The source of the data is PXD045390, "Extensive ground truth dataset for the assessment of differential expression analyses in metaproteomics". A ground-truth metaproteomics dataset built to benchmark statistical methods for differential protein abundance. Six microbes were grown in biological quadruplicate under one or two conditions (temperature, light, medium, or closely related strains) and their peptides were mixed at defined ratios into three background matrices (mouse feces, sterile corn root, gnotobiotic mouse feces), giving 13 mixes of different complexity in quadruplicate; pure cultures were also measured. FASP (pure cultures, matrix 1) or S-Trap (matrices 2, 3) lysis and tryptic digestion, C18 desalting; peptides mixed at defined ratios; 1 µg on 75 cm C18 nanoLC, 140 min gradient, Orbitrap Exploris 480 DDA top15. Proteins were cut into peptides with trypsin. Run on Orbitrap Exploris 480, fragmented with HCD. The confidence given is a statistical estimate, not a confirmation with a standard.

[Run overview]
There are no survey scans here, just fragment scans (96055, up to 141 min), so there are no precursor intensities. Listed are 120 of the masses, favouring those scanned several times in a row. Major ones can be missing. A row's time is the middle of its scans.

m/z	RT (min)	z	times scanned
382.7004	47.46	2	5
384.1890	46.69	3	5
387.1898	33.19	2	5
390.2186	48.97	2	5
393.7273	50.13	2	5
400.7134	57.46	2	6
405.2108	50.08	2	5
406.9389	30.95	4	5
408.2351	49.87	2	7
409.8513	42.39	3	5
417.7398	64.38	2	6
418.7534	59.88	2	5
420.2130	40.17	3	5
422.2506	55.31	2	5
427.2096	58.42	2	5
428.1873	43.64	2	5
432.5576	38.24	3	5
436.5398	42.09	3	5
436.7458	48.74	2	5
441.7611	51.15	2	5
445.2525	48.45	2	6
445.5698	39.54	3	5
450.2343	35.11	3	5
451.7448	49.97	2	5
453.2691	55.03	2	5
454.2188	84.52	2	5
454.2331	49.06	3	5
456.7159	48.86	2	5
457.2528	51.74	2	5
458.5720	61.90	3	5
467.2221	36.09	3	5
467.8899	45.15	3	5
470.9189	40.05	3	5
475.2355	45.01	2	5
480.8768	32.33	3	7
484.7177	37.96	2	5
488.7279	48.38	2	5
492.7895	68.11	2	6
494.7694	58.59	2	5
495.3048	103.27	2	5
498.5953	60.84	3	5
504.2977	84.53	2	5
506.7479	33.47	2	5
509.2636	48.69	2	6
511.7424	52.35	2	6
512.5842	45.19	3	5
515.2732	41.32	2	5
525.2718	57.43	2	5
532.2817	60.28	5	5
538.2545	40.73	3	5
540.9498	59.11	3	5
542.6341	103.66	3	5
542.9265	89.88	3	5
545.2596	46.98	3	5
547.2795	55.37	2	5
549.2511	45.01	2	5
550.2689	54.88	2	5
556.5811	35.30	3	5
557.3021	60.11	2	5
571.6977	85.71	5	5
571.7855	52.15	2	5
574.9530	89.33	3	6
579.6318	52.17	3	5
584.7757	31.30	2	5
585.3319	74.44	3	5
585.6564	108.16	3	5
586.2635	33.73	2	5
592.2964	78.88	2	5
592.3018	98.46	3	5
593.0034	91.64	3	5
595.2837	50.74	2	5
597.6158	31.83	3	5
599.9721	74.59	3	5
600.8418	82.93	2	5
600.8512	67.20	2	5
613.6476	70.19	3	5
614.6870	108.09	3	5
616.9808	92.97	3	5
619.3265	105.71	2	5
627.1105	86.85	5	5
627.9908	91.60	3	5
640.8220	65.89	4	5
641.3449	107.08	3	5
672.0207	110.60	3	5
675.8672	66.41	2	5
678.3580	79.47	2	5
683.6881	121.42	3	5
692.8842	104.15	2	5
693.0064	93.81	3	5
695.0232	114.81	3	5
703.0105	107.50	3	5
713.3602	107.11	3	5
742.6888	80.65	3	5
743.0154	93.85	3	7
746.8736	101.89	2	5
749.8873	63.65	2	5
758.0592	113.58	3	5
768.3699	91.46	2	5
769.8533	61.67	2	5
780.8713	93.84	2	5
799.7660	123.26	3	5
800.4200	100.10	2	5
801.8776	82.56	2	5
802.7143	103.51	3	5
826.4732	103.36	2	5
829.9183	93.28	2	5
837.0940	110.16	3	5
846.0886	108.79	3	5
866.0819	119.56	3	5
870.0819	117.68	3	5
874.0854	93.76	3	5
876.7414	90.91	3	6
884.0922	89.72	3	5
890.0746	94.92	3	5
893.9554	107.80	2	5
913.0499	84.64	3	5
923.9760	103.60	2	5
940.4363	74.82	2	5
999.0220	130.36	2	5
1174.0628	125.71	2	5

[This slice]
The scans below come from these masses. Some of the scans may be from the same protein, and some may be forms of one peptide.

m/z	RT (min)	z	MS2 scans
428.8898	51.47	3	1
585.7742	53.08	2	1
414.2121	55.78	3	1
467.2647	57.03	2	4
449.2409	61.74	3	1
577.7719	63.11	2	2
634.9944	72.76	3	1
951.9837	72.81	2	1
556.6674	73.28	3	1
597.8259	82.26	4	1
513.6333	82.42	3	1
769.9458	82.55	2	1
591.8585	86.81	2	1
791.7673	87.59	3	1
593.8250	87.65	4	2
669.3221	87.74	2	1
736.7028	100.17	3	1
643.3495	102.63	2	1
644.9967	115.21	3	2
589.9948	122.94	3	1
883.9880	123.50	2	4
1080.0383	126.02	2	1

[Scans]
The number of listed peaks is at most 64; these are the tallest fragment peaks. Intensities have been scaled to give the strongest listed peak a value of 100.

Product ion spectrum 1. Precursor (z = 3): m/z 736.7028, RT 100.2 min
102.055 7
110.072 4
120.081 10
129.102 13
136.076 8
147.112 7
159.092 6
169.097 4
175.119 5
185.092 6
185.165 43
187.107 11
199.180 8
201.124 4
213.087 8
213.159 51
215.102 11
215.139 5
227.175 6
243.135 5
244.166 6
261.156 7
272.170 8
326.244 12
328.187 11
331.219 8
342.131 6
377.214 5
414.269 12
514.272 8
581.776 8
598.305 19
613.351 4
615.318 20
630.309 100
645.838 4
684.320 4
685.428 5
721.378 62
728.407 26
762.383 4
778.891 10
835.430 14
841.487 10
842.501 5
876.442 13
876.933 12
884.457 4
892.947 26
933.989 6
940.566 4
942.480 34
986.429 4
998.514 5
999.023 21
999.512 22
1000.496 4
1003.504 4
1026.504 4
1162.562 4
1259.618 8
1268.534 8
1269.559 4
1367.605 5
Annotated peaks:
ion	m/z
y1 +R	175.119
y3 +TT	377.214
y4 +H	514.272
y5 +T	615.318
y6 +L	728.407
y7 +I	841.487
y8 +V	940.566
y15^2+	933.989
y16^2+ +E	998.514
b2 +DP	213.087
b3 +E	342.131
b10	1268.534
b11 +V	1367.605
y5-NH3	598.305
a2	185.092
internal VIL	326.244
imm E	102.055
imm H	110.072
imm F	120.081
imm Y	136.076
Assignment: DPETYEKFEEVILTHTTR
Est. probability: 99%
Source protein: ferredoxin--NADP(+) reductase (RL2369, Q1MGR0, Rhizobium johnstonii)

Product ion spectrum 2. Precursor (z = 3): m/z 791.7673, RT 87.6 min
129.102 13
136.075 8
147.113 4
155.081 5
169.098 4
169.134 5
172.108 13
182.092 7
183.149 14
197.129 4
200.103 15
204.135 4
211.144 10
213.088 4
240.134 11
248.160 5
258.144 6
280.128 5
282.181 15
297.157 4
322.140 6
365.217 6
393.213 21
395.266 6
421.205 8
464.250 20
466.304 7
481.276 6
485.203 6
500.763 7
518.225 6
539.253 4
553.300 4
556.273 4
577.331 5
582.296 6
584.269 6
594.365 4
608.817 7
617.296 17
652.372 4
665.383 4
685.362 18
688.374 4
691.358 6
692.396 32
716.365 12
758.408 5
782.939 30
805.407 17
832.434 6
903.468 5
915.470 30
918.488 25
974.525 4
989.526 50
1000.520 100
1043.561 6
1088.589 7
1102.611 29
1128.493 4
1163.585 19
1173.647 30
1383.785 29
Annotated peaks:
ion	m/z
y8	915.470
y9 +K	1043.561
y20^2+	1088.589
y21^3+ +P	758.408
b2 +VP	197.129
b12^2+	608.817
a2	169.134
Assignment: VPDGPLTSHLQAIKPGDQVLMR with an M+1 precursor
Est. probability: 60%
Close rivals: anything else [40%]
Source protein: ferredoxin--NADP(+) reductase (RL2369, Q1MGR0, Rhizobium johnstonii), if the peptide is right

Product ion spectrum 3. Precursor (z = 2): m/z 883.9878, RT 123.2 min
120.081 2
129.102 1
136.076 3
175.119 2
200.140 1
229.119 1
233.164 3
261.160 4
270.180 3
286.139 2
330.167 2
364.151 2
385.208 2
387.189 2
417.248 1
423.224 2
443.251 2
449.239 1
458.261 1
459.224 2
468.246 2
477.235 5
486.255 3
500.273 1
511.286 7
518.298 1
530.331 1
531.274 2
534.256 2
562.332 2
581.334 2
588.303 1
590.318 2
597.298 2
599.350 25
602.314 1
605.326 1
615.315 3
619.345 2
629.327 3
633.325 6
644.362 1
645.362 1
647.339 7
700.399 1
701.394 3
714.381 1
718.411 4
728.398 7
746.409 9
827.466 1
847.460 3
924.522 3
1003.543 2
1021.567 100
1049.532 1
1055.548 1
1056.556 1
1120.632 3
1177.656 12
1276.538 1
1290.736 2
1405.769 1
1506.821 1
Annotated peaks:
ion	m/z
y1 +R	175.119
y5	599.350
y6 +D	714.381
y7 +L	827.466
y8 +P	924.522
y9 +P	1021.567
y9^2+	511.286
y10 +V	1120.632
y11 +G	1177.656
y12 +L	1290.736
y13 +D	1405.769
y14 +T	1506.821
b2 +LF	261.160
b4 +TD	477.235
b5 +L	590.318
b6 +G	647.339
b7 +V	746.409
b4-H2O	459.224
b6-H2O	629.327
b7-H2O	728.398
a2	233.164
a4	449.239
a6	619.345
a7	718.411
internal DL	229.119
internal LGV	270.180
internal DLG	286.139
internal TDL	330.167
internal FTD	364.151
internal DLGV	385.208
internal TDLG	387.189
internal PPLD	423.224
imm F	120.081
Assignment: LFTDLGVPPLDPVIDR
Est. probability: 99%
Source protein: ferredoxin--NADP(+) reductase (RL2369, Q1MGR0, Rhizobium johnstonii)

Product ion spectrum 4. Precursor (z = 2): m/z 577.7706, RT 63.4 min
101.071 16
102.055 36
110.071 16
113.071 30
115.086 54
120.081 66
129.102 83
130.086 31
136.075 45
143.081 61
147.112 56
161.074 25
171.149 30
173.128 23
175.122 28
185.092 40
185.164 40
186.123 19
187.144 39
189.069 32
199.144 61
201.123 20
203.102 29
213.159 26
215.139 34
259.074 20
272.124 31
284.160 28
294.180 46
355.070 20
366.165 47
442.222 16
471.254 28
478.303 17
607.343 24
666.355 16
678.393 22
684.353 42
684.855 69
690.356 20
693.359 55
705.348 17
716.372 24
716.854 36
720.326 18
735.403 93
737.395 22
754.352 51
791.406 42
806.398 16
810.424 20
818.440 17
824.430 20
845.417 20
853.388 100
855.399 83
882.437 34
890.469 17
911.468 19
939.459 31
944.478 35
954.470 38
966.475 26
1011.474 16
Annotated peaks:
ion	m/z
y1 +K	147.112
y7	693.359
y8 +C[Carbamidomethyl]	853.388
y9 +I	966.475
b2 +GM	189.069
y1-H2O	129.102
y1-NH3	130.086
a2	161.074
Assignment: GMIC[Carbamidomethyl]GSSAMLK
Est. probability: 90%
Source protein: ferredoxin--NADP(+) reductase (RL2369, Q1MGR0, Rhizobium johnstonii)
Probably mixed in: AAEM[Oxidation]GAEAIFK/2 at m/z 577.28, with b2 143.081, b3 272.124, y2 294.180, y4 478.303, y5 607.343, y7 735.403, y8 882.437, y9 1011.474

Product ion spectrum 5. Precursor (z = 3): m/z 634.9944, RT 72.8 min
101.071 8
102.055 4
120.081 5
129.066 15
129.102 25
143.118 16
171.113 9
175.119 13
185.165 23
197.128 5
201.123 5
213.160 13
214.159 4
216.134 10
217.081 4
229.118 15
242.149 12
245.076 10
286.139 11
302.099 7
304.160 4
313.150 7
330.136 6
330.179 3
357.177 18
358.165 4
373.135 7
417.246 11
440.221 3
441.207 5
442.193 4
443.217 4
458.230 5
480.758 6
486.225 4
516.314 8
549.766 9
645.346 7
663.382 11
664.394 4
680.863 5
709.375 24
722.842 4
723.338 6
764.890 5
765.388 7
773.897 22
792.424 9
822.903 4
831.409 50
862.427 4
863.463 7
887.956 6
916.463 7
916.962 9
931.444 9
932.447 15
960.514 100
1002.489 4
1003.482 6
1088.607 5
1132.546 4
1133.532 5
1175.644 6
Annotated peaks:
ion	m/z
y1 +R	175.119
y2 +E	304.160
y3 +I	417.246
y4 +V	516.314
y5 +F	663.382
y6 +E	792.424
y7 +A	863.463
y8 +P	960.514
y8^2+	480.758
y9 +K	1088.607
y10 +S	1175.644
y11^2+ +N	645.346
y12^2+ +A	680.863
y13^2+ +G	709.375
y14^2+ +E	773.897
y15^2+ +D	831.409
y16^2+ +L	887.956
y17^2+ +G	916.463
b2 +AG	129.066
b3 +L	242.149
b4 +D	357.177
y14-H2O^2+	764.890
y14-NH3^2+	765.388
y15-NH3^2+	822.903
a2	101.071
internal GL-CO	143.118
internal GL	171.113
internal VI-CO	185.165
internal LD-CO	201.123
internal VI	213.160
internal SK	216.134
internal DE-CO	217.081
internal LD	229.118
internal DE	245.076
internal GLD	286.139
internal DEG	302.099
internal NSK	330.179
internal DEGA	373.135
imm E	102.055
imm F	120.081
y17^2+ isotope	916.962
Assignment: AGLDEGANSKPAEFVIER
Est. probability: 90%
Source protein: ferredoxin--NADP(+) reductase (RL2369, Q1MGR0, Rhizobium johnstonii)

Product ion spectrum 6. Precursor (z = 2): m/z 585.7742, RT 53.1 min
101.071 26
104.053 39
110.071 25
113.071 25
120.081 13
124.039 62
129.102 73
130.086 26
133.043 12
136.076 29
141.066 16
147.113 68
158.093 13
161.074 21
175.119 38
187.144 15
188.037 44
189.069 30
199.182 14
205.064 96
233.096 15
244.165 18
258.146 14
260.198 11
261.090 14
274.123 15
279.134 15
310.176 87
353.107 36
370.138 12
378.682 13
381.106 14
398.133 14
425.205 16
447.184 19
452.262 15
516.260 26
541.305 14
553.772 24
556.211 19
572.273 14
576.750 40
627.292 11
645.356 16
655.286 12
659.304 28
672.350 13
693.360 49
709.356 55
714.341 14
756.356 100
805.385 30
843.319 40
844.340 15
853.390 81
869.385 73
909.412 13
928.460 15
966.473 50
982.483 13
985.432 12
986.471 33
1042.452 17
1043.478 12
Compared with scan 4, this peptide measures about 16.01 Da heavier. Shared peaks include that scan's y1, y7, y8 and y9.
Annotated peaks:
ion	m/z
y1 +K	147.113
y2 +L	260.198
y7	693.360
y8 +C[Carbamidomethyl]	853.390
y9 +I	966.473
b2 +GM[Oxidation]	205.064
y1-H2O	129.102
y1-NH3	130.086
b2-CH4SO	141.066
parent-CH4SO^2+	553.772
imm M	104.053
imm C(cam)	133.043
Assignment: GM[Oxidation]IC[Carbamidomethyl]GSSAMLK
Est. probability: 90%
Source protein: ferredoxin--NADP(+) reductase (RL2369, Q1MGR0, Rhizobium johnstonii)
Probably mixed in: QGDNPSFDYK/2 at m/z 585.76, with y2 310.176, y3 425.205, y4 572.273, y5 659.304, y6 756.356, y8 985.432, y9 1042.452

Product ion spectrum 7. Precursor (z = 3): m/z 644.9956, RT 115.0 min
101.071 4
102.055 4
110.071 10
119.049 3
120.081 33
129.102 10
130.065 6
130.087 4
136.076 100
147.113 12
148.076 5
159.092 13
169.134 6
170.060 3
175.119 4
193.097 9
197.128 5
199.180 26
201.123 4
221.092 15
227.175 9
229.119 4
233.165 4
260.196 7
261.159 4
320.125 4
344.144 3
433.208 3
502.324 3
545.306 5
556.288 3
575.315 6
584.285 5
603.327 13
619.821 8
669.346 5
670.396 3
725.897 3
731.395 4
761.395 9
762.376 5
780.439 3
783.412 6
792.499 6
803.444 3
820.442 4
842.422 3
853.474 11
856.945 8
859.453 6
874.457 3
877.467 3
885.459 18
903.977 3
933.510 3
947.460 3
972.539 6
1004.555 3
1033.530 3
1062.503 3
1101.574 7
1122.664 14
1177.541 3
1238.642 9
Annotated peaks:
ion	m/z
y1 +K	147.113
y2 +L	260.196
y4 +EL	502.324
y6 +ND	731.395
y7 +Q	859.453
y8 +I	972.539
y9 +E	1101.574
y10 +H	1238.642
y10^2+	619.821
y12^2+ +LV	725.897
y13^2+ +D	783.412
y14^2+ +F	856.945
y15^2+ +G	885.459
b2 +YG	221.092
y1-H2O	129.102
y1-NH3	130.087
y7-NH3	842.422
a2	193.097
internal LL-CO	199.180
internal LL	227.175
internal GFD	320.125
internal GFDL	433.208
imm Q	101.071
imm E	102.055
imm H	110.071
imm F	120.081
imm Y	136.076
Assignment: YGFDLVHEIQNDELLK
Est. probability: 99%
Source protein: ferredoxin--NADP(+) reductase (RL2369, Q1MGR0, Rhizobium johnstonii)
Probably mixed in: LDDWWTDIAR/2 at m/z 645.81, with y1 175.119, b2 229.119, b3 344.144, y5 575.315, y6 761.395, y8 1062.503

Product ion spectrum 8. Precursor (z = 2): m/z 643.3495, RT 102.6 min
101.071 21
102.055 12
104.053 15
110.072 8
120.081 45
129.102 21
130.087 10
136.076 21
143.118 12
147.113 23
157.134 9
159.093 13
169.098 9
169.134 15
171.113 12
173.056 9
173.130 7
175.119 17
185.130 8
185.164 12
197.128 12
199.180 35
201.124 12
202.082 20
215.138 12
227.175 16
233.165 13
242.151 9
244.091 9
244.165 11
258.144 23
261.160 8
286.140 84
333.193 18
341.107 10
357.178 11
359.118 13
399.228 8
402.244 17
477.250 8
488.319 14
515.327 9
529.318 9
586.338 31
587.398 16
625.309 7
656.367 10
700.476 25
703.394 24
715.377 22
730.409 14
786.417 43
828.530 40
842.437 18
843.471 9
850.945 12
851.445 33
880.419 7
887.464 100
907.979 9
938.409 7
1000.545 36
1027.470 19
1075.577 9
Annotated peaks:
ion	m/z
y1 +K	147.113
y2 +W	333.193
y4 +PV	529.318
y5 +G	586.338
y6 +E	715.377
y7 +A	786.417
y8 +T	887.464
y9 +L	1000.545
b2 +DG	173.056
b3 +L	286.140
b4 +L	399.228
y1-H2O	129.102
y1-NH3	130.087
a3	258.144
imm E	102.055
imm W	159.093
Assignment: DGLLTAEGPVWK
Est. probability: 90%
Source protein: Cytochrome P450 protein (RL0053, Q1MNB1, Rhizobium johnstonii)
Probably mixed in: EDNVQLVSLLR/2 at m/z 643.36, with y1 175.119, b3 359.118, y4 488.319, y6 700.476, y7 828.530

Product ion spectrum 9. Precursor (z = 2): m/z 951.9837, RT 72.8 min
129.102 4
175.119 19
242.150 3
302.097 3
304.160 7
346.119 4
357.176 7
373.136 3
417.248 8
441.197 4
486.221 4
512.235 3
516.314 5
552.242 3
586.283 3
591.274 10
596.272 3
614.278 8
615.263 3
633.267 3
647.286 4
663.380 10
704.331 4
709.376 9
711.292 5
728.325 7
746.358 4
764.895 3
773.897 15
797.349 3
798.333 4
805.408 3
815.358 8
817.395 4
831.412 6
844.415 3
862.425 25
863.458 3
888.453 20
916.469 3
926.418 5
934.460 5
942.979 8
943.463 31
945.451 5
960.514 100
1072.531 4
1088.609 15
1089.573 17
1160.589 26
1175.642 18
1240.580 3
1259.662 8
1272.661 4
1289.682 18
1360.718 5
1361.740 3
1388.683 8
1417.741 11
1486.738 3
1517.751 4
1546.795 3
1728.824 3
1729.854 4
Same neutral mass as scan 5, at another charge and at about the same time. The peaks in common include scan 5's y7, y8, y9, y10, y13^2+, y14^2+, y15^2+ and y17^2+.
Annotated peaks:
ion	m/z
y1 +R	175.119
y2 +E	304.160
y3 +I	417.248
y4 +V	516.314
y5 +F	663.380
y7 +AE	863.458
y8 +P	960.514
y9 +K	1088.609
y10 +S	1175.642
y11 +N	1289.682
y12 +A	1360.718
y13 +G	1417.741
y13^2+	709.376
y14 +E	1546.795
y14^2+	773.897
y15^2+ +D	831.412
y17^2+ +GL	916.469
b3 +AGL	242.150
b4 +D	357.176
b5 +E	486.221
b7 +GA	614.278
b8 +N	728.325
b9 +S	815.358
b10 +K	943.463
b13 +PAE	1240.580
b15 +FV	1486.738
b17 +IE	1728.824
y11-NH3	1272.661
y14-H2O^2+	764.895
b7-H2O	596.272
b8-NH3	711.292
b9-H2O	797.349
b9-NH3	798.333
b10-NH3	926.418
b11-NH3^2+	512.235
a7	586.283
parent-H2O^2+	942.979
internal DEG	302.097
internal DEGA	373.136
Assignment: AGLDEGANSKPAEFVIER
Est. probability: 99%
Source protein: ferredoxin--NADP(+) reductase (RL2369, Q1MGR0, Rhizobium johnstonii)

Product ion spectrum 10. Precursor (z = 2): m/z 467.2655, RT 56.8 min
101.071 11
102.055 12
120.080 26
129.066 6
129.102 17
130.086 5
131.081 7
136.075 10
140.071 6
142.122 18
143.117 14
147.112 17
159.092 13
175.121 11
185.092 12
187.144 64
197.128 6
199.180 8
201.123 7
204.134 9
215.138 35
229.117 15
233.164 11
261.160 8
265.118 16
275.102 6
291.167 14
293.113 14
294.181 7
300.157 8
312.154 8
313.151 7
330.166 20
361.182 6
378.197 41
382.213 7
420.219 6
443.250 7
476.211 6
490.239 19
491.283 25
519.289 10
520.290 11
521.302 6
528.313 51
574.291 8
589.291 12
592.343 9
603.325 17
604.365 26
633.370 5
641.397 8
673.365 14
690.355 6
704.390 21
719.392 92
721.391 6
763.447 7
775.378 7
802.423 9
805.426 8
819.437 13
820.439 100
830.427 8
Annotated peaks:
ion	m/z
y1 +K	147.112
y2 +G	204.134
y3 +S	291.167
y4 +S	378.197
y5 +I	491.283
y6 +L	604.365
y7 +D	719.392
y8 +T	820.439
b2 +IT	215.138
b3 +D	330.166
b4 +L	443.250
y1-H2O	129.102
y1-NH3	130.086
y8-H2O	802.423
b2-H2O	197.128
b3-H2O	312.154
a2	187.144
internal IS	201.123
internal DL	229.117
Assignment: ITDLISSGK
Est. probability: 99%
Source protein: ferredoxin--NADP(+) reductase (RL2369, Q1MGR0, Rhizobium johnstonii)

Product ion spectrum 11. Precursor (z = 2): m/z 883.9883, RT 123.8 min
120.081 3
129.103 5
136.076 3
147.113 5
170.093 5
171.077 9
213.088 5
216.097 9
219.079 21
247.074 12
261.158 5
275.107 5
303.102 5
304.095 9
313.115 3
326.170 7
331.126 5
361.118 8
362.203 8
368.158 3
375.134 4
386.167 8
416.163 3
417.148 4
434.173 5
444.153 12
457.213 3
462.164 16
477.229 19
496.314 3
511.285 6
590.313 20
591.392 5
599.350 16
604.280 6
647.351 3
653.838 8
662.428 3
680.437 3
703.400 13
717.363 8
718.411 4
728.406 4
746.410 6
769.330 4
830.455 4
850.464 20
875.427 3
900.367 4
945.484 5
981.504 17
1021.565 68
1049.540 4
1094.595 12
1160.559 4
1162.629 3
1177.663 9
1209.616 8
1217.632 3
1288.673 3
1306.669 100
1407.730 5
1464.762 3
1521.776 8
The same precursor as scan 3. Shared peaks include that scan's b4, b5, b6, b7, y5, y9, y9^2+ and y11.
Annotated peaks:
ion	m/z
y5	599.350
y9	1021.565
y9^2+	511.285
y11 +GV	1177.663
y13^2+ +DL	703.400
b2 +LF	261.158
b3 +T	362.203
b4 +D	477.229
b5 +L	590.313
b6 +G	647.351
b7 +V	746.410
b7-H2O	728.406
a7	718.411
internal PLD	326.170
imm F	120.081
Assignment: LFTDLGVPPLDPVIDR
Est. probability: 90%
Source protein: ferredoxin--NADP(+) reductase (RL2369, Q1MGR0, Rhizobium johnstonii)
Probably mixed in: DMGGTPDLMFIIDTNK/2 at m/z 884.43, with y1 147.113, b2 247.074, b3 304.095, b4 361.118, b5 462.164, y7 850.464, y8 981.504, y9 1094.595, y10 1209.616, y11 1306.669

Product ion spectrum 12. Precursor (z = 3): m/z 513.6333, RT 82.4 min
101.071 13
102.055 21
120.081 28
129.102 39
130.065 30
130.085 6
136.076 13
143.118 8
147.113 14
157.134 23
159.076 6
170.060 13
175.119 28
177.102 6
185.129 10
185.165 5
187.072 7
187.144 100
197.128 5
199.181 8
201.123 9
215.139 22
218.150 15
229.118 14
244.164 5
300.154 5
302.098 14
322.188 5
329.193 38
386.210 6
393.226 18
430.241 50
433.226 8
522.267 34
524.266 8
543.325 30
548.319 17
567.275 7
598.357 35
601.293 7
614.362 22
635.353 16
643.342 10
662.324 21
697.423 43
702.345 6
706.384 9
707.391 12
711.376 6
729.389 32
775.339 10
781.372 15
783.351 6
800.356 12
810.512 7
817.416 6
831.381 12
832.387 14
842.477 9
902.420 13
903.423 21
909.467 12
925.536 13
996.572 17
Annotated peaks:
ion	m/z
y1 +R	175.119
y3 +PG	329.193
y4 +T	430.241
y5 +L	543.325
y6 +A	614.362
y7 +D	729.389
y8 +L	842.477
b6	598.357
b7 +V	697.423
b8 +L	810.512
b9 +D	925.536
b10 +A	996.572
y7-H2O	711.376
internal LDA	300.154
Assignment: KPTGTLVLDALTPGR
Est. probability: 99%
Source protein: ferredoxin--NADP(+) reductase (RL2369, Q1MGR0, Rhizobium johnstonii)
Probably mixed in: TERDVTEALEAFR/3 at m/z 512.93, with y2 322.188, y3 393.226, y4 522.267, b5 601.293, y5 635.353, b6 702.345, y6 706.384, b7 831.381, b8 902.420

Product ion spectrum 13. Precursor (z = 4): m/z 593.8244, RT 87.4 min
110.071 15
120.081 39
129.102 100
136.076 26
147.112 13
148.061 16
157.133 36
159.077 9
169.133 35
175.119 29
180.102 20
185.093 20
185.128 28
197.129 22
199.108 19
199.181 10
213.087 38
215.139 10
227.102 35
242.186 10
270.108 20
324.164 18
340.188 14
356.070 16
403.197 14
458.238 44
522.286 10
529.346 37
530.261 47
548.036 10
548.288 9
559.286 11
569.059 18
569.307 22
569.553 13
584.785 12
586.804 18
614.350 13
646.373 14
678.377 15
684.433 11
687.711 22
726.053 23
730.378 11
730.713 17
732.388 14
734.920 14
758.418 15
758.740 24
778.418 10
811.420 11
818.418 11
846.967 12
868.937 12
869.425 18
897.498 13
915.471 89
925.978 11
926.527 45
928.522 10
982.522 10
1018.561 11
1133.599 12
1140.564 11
Annotated peaks:
ion	m/z
y1 +R	175.119
y5	646.373
y7 +GD	818.418
y8 +P	915.471
y8^2+	458.238
y9^2+ +K	522.286
y11^2+ +AI	614.350
y12^2+ +Q	678.377
y13^2+ +L	734.920
y15^2+ +SH	846.967
y16^2+ +T	897.498
y19^3+ +GPL	687.711
y20^3+ +D	726.053
y21^3+ +P	758.418
y21^4+	569.059
b2 +VP	197.129
a2	169.133
internal PDG	270.108
imm H	110.071
y21^4+ isotope	569.307
y21^4+ 2nd isotope	569.553
Assignment: VPDGPLTSHLQAIKPGDQVLMR
Est. probability: 99%
Source protein: ferredoxin--NADP(+) reductase (RL2369, Q1MGR0, Rhizobium johnstonii)

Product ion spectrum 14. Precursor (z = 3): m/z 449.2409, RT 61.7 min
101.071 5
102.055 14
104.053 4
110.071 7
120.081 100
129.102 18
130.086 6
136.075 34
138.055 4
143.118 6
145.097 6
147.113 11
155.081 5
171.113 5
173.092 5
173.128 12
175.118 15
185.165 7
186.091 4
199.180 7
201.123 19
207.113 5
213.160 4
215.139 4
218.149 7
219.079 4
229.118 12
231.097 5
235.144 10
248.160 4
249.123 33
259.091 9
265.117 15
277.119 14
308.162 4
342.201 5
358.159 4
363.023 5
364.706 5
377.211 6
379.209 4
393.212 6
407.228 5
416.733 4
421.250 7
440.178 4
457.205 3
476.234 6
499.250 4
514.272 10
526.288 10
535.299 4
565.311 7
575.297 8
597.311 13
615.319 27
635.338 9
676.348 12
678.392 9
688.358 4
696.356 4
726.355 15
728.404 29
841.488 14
Relative to scan 1, the neutral mass is about 862.39 Da lighter. Shared peaks include that scan's y1, y3, y4, y5, y6 and y7.
Annotated peaks:
ion	m/z
y1 +R	175.118
y3 +TT	377.211
y4 +H	514.272
y5 +T	615.319
y5^2+	308.162
y6 +L	728.404
y6^2+	364.706
y7 +I	841.488
y7^2+	421.250
y9^2+ +EV	535.299
b2 +FE	277.119
y5-H2O	597.311
y9-H2O^2+	526.288
a2	249.123
internal VI-CO	185.165
internal EV-CO	201.123
internal VI	213.160
internal LT	215.139
internal EV	229.118
internal EE-CO	231.097
internal EE	259.091
internal EVI	342.201
internal EEV	358.159
imm E	102.055
imm H	110.071
imm F	120.081
Assignment: FEEVILTHTTR
Est. probability: 99%
Source protein: ferredoxin--NADP(+) reductase (RL2369, Q1MGR0, Rhizobium johnstonii)

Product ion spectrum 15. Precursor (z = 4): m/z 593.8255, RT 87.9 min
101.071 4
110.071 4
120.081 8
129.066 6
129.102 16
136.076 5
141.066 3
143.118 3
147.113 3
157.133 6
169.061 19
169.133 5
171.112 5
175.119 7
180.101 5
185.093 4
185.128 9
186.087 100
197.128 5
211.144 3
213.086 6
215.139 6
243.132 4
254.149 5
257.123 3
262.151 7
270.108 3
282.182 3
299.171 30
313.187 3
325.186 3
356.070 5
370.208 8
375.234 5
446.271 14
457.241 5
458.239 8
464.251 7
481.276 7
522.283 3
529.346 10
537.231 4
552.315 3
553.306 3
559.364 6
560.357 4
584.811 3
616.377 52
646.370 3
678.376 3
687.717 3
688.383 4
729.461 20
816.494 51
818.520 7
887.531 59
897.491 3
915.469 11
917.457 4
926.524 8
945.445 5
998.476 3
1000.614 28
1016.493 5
Same precursor as scan 13 and at about the same time. The peaks in common include scan 13's y1, y5, y8, y8^2+, y9^2+, y12^2+, y16^2+ and y19^3+.
Annotated peaks:
ion	m/z
y1 +R	175.119
y5	646.370
y8 +PGD	915.469
y8^2+	458.239
y9^2+ +K	522.283
y12^2+ +QAI	678.376
y16^2+	897.491
y19^3+ +GPL	687.717
b2 +VP	197.128
a2	169.133
imm Q	101.071
imm H	110.071
Assignment: VPDGPLTSHLQAIKPGDQVLMR
Est. probability: 90%
Source protein: ferredoxin--NADP(+) reductase (RL2369, Q1MGR0, Rhizobium johnstonii)
Probably mixed in: GQIASLGIALSR/2 at m/z 593.35, with b2 186.087, y2 262.151, b3 299.171, b4 370.208, y3 375.234, y4 446.271, b5 457.241, y6 616.377, y7 729.461, y8 816.494, y9 887.531, y10 1000.614

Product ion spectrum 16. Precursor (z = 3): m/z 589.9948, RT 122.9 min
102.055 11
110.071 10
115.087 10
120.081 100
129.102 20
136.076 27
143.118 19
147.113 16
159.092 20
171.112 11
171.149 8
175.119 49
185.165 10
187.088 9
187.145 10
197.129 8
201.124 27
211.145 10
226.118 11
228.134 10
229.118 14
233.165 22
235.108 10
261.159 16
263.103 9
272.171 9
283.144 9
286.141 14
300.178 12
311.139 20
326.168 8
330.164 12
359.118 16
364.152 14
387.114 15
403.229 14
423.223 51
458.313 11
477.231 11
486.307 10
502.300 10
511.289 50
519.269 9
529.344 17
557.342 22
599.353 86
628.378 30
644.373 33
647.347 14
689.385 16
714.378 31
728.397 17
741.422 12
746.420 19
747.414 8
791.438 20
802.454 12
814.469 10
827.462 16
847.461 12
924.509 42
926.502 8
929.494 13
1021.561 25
Annotated peaks:
ion	m/z
y1 +R	175.119
y3 +ID	403.229
y4 +V	502.300
y5 +P	599.353
y5^2+	300.178
y6 +D	714.378
y7 +L	827.462
y8 +P	924.509
y9 +P	1021.561
y9^2+	511.289
b2 +LF	261.159
b4 +TD	477.231
b6 +LG	647.347
b7 +V	746.420
b7-H2O	728.397
a2	233.165
internal LG-CO	143.118
internal LG	171.112
internal VP	197.129
internal DL-CO	201.124
internal PL	211.145
internal DL	229.118
internal DLG	286.141
internal PLD	326.168
internal TDL	330.164
internal FTD	364.152
internal PPLD	423.223
imm F	120.081
Assignment: LFTDLGVPPLDPVIDR with an M+1 precursor
Est. probability: 99%
Source protein: ferredoxin--NADP(+) reductase (RL2369, Q1MGR0, Rhizobium johnstonii)

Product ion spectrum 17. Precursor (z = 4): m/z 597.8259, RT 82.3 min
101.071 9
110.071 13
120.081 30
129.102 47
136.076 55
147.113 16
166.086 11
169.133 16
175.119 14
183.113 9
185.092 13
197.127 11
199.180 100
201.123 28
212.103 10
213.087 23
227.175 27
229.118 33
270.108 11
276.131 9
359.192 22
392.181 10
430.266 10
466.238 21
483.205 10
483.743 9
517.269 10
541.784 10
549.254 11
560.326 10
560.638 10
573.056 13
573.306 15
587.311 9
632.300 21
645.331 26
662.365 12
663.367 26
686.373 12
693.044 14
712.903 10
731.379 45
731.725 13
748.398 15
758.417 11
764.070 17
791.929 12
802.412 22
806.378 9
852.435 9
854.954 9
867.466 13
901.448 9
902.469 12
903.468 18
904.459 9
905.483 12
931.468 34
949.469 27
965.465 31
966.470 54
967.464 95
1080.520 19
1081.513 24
Against scan 15, the neutral mass is about 16.00 Da heavier. Recurring here: that scan's b2 and y1. Moved by the same mass, divided by the ion's charge: that scan's y5 to 662.365, y8 to 931.468, y12^2+ to 686.373, y16^2+ to 905.483, y19^3+ to 693.044.
Annotated peaks:
ion	m/z
y1 +R	175.119
y5	662.365
y8 +PGD	931.468
y12^2+	686.373
y15^2+ +SHL	854.954
y16^2+ +T	905.483
y19^3+ +GPL	693.044
y20^3+ +D	731.379
y21^4+ +P	573.056
b2 +VP	197.127
b5 +DGP	466.238
b9	904.459
b11^2+ +LQ	573.306
y5-NH3	645.331
y8-CH4SO	867.466
a2	169.133
internal PDG	270.108
imm Q	101.071
imm H	110.071
Assignment: VPDGPLTSHLQAIKPGDQVLM[Oxidation]R
Est. probability: 99%
Source protein: ferredoxin--NADP(+) reductase (RL2369, Q1MGR0, Rhizobium johnstonii)

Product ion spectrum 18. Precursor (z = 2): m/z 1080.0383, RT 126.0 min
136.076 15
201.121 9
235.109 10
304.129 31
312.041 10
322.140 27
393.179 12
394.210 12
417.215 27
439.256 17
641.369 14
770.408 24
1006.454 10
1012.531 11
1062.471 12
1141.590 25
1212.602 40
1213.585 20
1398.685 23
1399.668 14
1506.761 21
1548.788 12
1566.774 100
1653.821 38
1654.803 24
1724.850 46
Annotated peaks:
ion	m/z
y5	641.369
y6 +E	770.408
y8 +EL	1012.531
y9 +E	1141.590
y10 +A	1212.602
y11 +W	1398.685
y13 +PA	1566.774
y14 +S	1653.821
y15 +A	1724.850
b2 +AY	235.109
b3 +S	322.140
y13-H2O	1548.788
b3-H2O	304.129
b4-H2O	417.215
imm Y	136.076
Assignment: AYSIASPAWAEELEFFSIK
Est. probability: 99%
Source protein: ferredoxin--NADP(+) reductase (RL2369, Q1MGR0, Rhizobium johnstonii)

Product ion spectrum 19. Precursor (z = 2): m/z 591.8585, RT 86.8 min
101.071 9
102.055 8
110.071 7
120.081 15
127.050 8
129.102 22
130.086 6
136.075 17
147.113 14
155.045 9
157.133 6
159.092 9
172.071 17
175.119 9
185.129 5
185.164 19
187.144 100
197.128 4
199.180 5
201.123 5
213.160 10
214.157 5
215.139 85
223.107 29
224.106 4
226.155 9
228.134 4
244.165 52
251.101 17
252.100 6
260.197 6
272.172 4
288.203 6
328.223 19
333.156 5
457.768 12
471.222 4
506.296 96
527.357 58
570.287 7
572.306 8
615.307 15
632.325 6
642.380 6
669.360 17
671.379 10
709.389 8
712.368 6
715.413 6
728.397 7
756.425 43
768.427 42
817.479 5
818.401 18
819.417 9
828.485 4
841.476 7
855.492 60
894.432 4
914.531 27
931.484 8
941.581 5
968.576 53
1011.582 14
Annotated peaks:
ion	m/z
y1 +K	147.113
y2 +I	260.197
y5 +PGL	527.357
y6 +D	642.380
y7 +N	756.425
y8 +V	855.492
y9 +I	968.576
b2 +TL	215.139
b3 +I	328.223
y1-H2O	129.102
y1-NH3	130.086
b2-H2O	197.128
a2	187.144
internal IV-CO	185.164
internal IV	213.160
Assignment: TLIVNDPGLIK
Est. probability: 99%
Source protein: Cytochrome P450 protein (RL0053, Q1MNB1, Rhizobium johnstonii)

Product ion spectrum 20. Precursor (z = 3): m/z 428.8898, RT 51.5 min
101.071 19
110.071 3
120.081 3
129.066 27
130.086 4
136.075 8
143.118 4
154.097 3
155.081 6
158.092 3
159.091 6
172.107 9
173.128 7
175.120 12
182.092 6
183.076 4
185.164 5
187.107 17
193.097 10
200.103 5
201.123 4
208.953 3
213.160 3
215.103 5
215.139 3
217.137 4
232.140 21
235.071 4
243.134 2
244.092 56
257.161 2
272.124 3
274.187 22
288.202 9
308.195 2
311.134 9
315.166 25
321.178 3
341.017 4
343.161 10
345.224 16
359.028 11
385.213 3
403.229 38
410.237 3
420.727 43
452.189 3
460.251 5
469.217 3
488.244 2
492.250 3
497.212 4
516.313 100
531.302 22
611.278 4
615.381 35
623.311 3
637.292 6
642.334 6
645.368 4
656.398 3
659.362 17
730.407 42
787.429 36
Annotated peaks: none made
Assignment: none found

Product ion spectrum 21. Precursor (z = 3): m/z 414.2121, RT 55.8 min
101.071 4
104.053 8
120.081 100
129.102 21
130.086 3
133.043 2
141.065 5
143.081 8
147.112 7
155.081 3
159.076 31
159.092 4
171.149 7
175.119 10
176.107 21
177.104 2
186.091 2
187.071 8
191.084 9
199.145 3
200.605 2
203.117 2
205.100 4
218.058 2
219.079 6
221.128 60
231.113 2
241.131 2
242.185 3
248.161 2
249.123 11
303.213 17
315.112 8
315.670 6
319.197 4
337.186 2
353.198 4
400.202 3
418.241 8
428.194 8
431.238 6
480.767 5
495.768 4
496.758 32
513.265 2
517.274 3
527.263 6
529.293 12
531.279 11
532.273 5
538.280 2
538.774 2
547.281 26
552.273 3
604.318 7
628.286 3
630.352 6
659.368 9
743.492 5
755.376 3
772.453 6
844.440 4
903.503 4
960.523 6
Annotated peaks:
ion	m/z
y1 +R	175.119
y5	604.318
y7^2+ +TR	431.238
y8^2+ +M	496.758
y9^2+ +T	547.281
b2 +FT	249.123
y7-NH3	844.440
y9-H2O^2+	538.280
b2-H2O	231.113
a2	221.128
imm Q	101.071
imm M	104.053
imm F	120.081
Assignment: FTMTRPQGFR
Est. probability: 99%
Source protein: ferredoxin--NADP(+) reductase (RL2369, Q1MGR0, Rhizobium johnstonii)
Probably mixed in: TFSMIKPDATK/3 at m/z 413.55, with y1 147.112, y2 248.161, y3 319.197, y5 531.279, y6 659.368, y7 772.453

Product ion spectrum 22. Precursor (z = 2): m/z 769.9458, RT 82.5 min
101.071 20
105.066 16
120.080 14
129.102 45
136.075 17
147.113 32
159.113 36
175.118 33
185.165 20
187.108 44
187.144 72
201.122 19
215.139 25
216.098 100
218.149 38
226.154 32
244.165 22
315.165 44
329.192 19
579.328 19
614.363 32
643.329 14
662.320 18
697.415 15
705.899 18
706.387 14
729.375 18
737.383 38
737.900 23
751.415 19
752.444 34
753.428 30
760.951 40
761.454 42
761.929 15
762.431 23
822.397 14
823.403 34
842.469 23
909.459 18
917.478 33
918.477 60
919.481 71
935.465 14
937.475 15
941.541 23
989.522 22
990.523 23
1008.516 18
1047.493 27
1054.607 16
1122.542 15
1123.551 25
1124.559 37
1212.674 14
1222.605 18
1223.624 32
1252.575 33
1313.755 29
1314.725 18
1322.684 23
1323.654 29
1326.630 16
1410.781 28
Same neutral mass as scan 12, at another charge and at about the same time. The peaks in common include scan 12's b7, y1, y3, y6, y7 and y8.
Annotated peaks:
ion	m/z
y1 +R	175.118
y3 +PG	329.192
y6 +ALT	614.363
y7 +D	729.375
y8 +L	842.469
y9 +V	941.541
y10 +L	1054.607
y12 +GT	1212.674
y13 +T	1313.755
y14 +P	1410.781
y14^2+	705.899
b2 +KP	226.154
b7	697.415
parent-H2O^2+	760.951
parent-H2O^2+ isotope	761.454
Assignment: KPTGTLVLDALTPGR
Est. probability: 99%
Source protein: ferredoxin--NADP(+) reductase (RL2369, Q1MGR0, Rhizobium johnstonii)

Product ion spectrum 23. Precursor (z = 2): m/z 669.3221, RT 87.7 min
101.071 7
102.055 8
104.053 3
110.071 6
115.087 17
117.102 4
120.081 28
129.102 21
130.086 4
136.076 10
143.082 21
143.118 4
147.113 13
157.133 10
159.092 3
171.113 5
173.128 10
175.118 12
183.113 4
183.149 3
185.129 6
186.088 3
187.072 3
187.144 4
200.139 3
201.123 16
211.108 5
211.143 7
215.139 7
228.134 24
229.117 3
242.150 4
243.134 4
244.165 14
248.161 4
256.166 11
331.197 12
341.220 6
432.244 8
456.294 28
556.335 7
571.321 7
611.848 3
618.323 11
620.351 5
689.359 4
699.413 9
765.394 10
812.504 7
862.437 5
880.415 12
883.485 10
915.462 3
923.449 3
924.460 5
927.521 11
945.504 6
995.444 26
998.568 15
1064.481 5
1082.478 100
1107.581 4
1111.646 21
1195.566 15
Annotated peaks:
ion	m/z
y1 +K	147.113
y2 +P	244.165
y3 +S	331.197
y4 +T	432.244
y5 +W	618.323
y6 +F	765.394
y7 +D	880.415
y8 +D	995.444
y9 +S	1082.478
y10 +I	1195.566
b2 +AA	143.082
b3 +I	256.166
y1-H2O	129.102
y1-NH3	130.086
a2	115.087
internal AI-CO	157.133
internal IS-CO	173.128
internal IS-H2O	183.113
internal AI	185.129
internal IS	201.123
imm F	120.081
imm W	159.092
Assignment: AAISDDFWTSPK
Est. probability: 99%
Source protein: Cytochrome P450 protein (RL0053, Q1MNB1, Rhizobium johnstonii)

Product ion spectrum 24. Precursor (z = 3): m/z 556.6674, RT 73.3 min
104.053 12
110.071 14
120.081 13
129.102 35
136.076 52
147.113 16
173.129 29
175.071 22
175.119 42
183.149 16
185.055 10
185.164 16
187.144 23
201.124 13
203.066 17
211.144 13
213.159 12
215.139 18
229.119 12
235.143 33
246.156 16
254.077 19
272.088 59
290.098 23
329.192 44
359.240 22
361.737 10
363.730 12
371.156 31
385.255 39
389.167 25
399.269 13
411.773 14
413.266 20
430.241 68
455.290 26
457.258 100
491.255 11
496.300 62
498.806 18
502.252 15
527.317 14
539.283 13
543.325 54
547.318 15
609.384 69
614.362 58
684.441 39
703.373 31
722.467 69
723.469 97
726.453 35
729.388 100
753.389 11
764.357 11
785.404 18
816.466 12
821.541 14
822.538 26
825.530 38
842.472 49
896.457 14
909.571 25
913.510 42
Annotated peaks:
ion	m/z
y1 +R	175.119
y3 +PG	329.192
y4 +T	430.241
y5 +L	543.325
y6 +A	614.362
y7 +D	729.388
y8 +L	842.472
b2^2+ +KK	129.102
b7	726.453
b7^2+	363.730
b8^2+ +V	413.266
b10^2+ +LD	527.317
Assignment: KKPTGTLVLDALTPGR with an M+1 precursor
Est. probability: 99%
Source protein: ferredoxin--NADP(+) reductase (RL2369, Q1MGR0, Rhizobium johnstonii)

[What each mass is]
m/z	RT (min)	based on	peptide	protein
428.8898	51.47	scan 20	unknown	-
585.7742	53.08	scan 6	GM[Oxidation]IC[Carbamidomethyl]GSSAMLK	ferredoxin--NADP(+) reductase (Q1MGR0)
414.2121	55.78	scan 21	FTMTRPQGFR	ferredoxin--NADP(+) reductase (Q1MGR0)
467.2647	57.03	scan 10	ITDLISSGK	ferredoxin--NADP(+) reductase (Q1MGR0)
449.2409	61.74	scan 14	FEEVILTHTTR	ferredoxin--NADP(+) reductase (Q1MGR0)
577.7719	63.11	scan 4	GMIC[Carbamidomethyl]GSSAMLK	ferredoxin--NADP(+) reductase (Q1MGR0)
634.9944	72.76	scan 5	AGLDEGANSKPAEFVIER	ferredoxin--NADP(+) reductase (Q1MGR0)
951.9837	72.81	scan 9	AGLDEGANSKPAEFVIER	ferredoxin--NADP(+) reductase (Q1MGR0)
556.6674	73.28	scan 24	KKPTGTLVLDALTPGR with an M+1 precursor	ferredoxin--NADP(+) reductase (Q1MGR0)
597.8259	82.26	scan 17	VPDGPLTSHLQAIKPGDQVLM[Oxidation]R	ferredoxin--NADP(+) reductase (Q1MGR0)
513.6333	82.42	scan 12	KPTGTLVLDALTPGR	ferredoxin--NADP(+) reductase (Q1MGR0)
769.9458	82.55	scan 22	KPTGTLVLDALTPGR	ferredoxin--NADP(+) reductase (Q1MGR0)
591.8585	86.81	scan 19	TLIVNDPGLIK	Cytochrome P450 protein (Q1MNB1)
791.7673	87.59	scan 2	VPDGPLTSHLQAIKPGDQVLMR with an M+1 precursor (uncertain)	ferredoxin--NADP(+) reductase (Q1MGR0), if the peptide is right
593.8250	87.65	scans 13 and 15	VPDGPLTSHLQAIKPGDQVLMR	ferredoxin--NADP(+) reductase (Q1MGR0)
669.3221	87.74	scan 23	AAISDDFWTSPK	Cytochrome P450 protein (Q1MNB1)
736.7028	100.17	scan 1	DPETYEKFEEVILTHTTR	ferredoxin--NADP(+) reductase (Q1MGR0)
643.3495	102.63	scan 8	DGLLTAEGPVWK	Cytochrome P450 protein (Q1MNB1)
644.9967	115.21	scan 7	YGFDLVHEIQNDELLK	ferredoxin--NADP(+) reductase (Q1MGR0)
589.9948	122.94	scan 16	LFTDLGVPPLDPVIDR with an M+1 precursor	ferredoxin--NADP(+) reductase (Q1MGR0)
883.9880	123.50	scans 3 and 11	LFTDLGVPPLDPVIDR	ferredoxin--NADP(+) reductase (Q1MGR0)
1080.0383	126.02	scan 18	AYSIASPAWAEELEFFSIK	ferredoxin--NADP(+) reductase (Q1MGR0)

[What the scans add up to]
- Scans 1, 3, 4, 5, 6, 7, 9, 10, 11, 12, 13, 14, 15, 16, 17, 18, 21, 22 and 24: 12 peptides of ferredoxin--NADP(+) reductase (RL2369, Q1MGR0, Rhizobium johnstonii). These scans cover residues 36-45, 66-122, 142-159, 166-181, 205-240 and 249-266 of its 270 residues. Scan 2 may belong here too.
- Scans 8, 19 and 23: 3 peptides of Cytochrome P450 protein (RL0053, Q1MNB1, Rhizobium johnstonii). These scans cover residues 56-66, 92-103 and 341-352 of its 470 residues.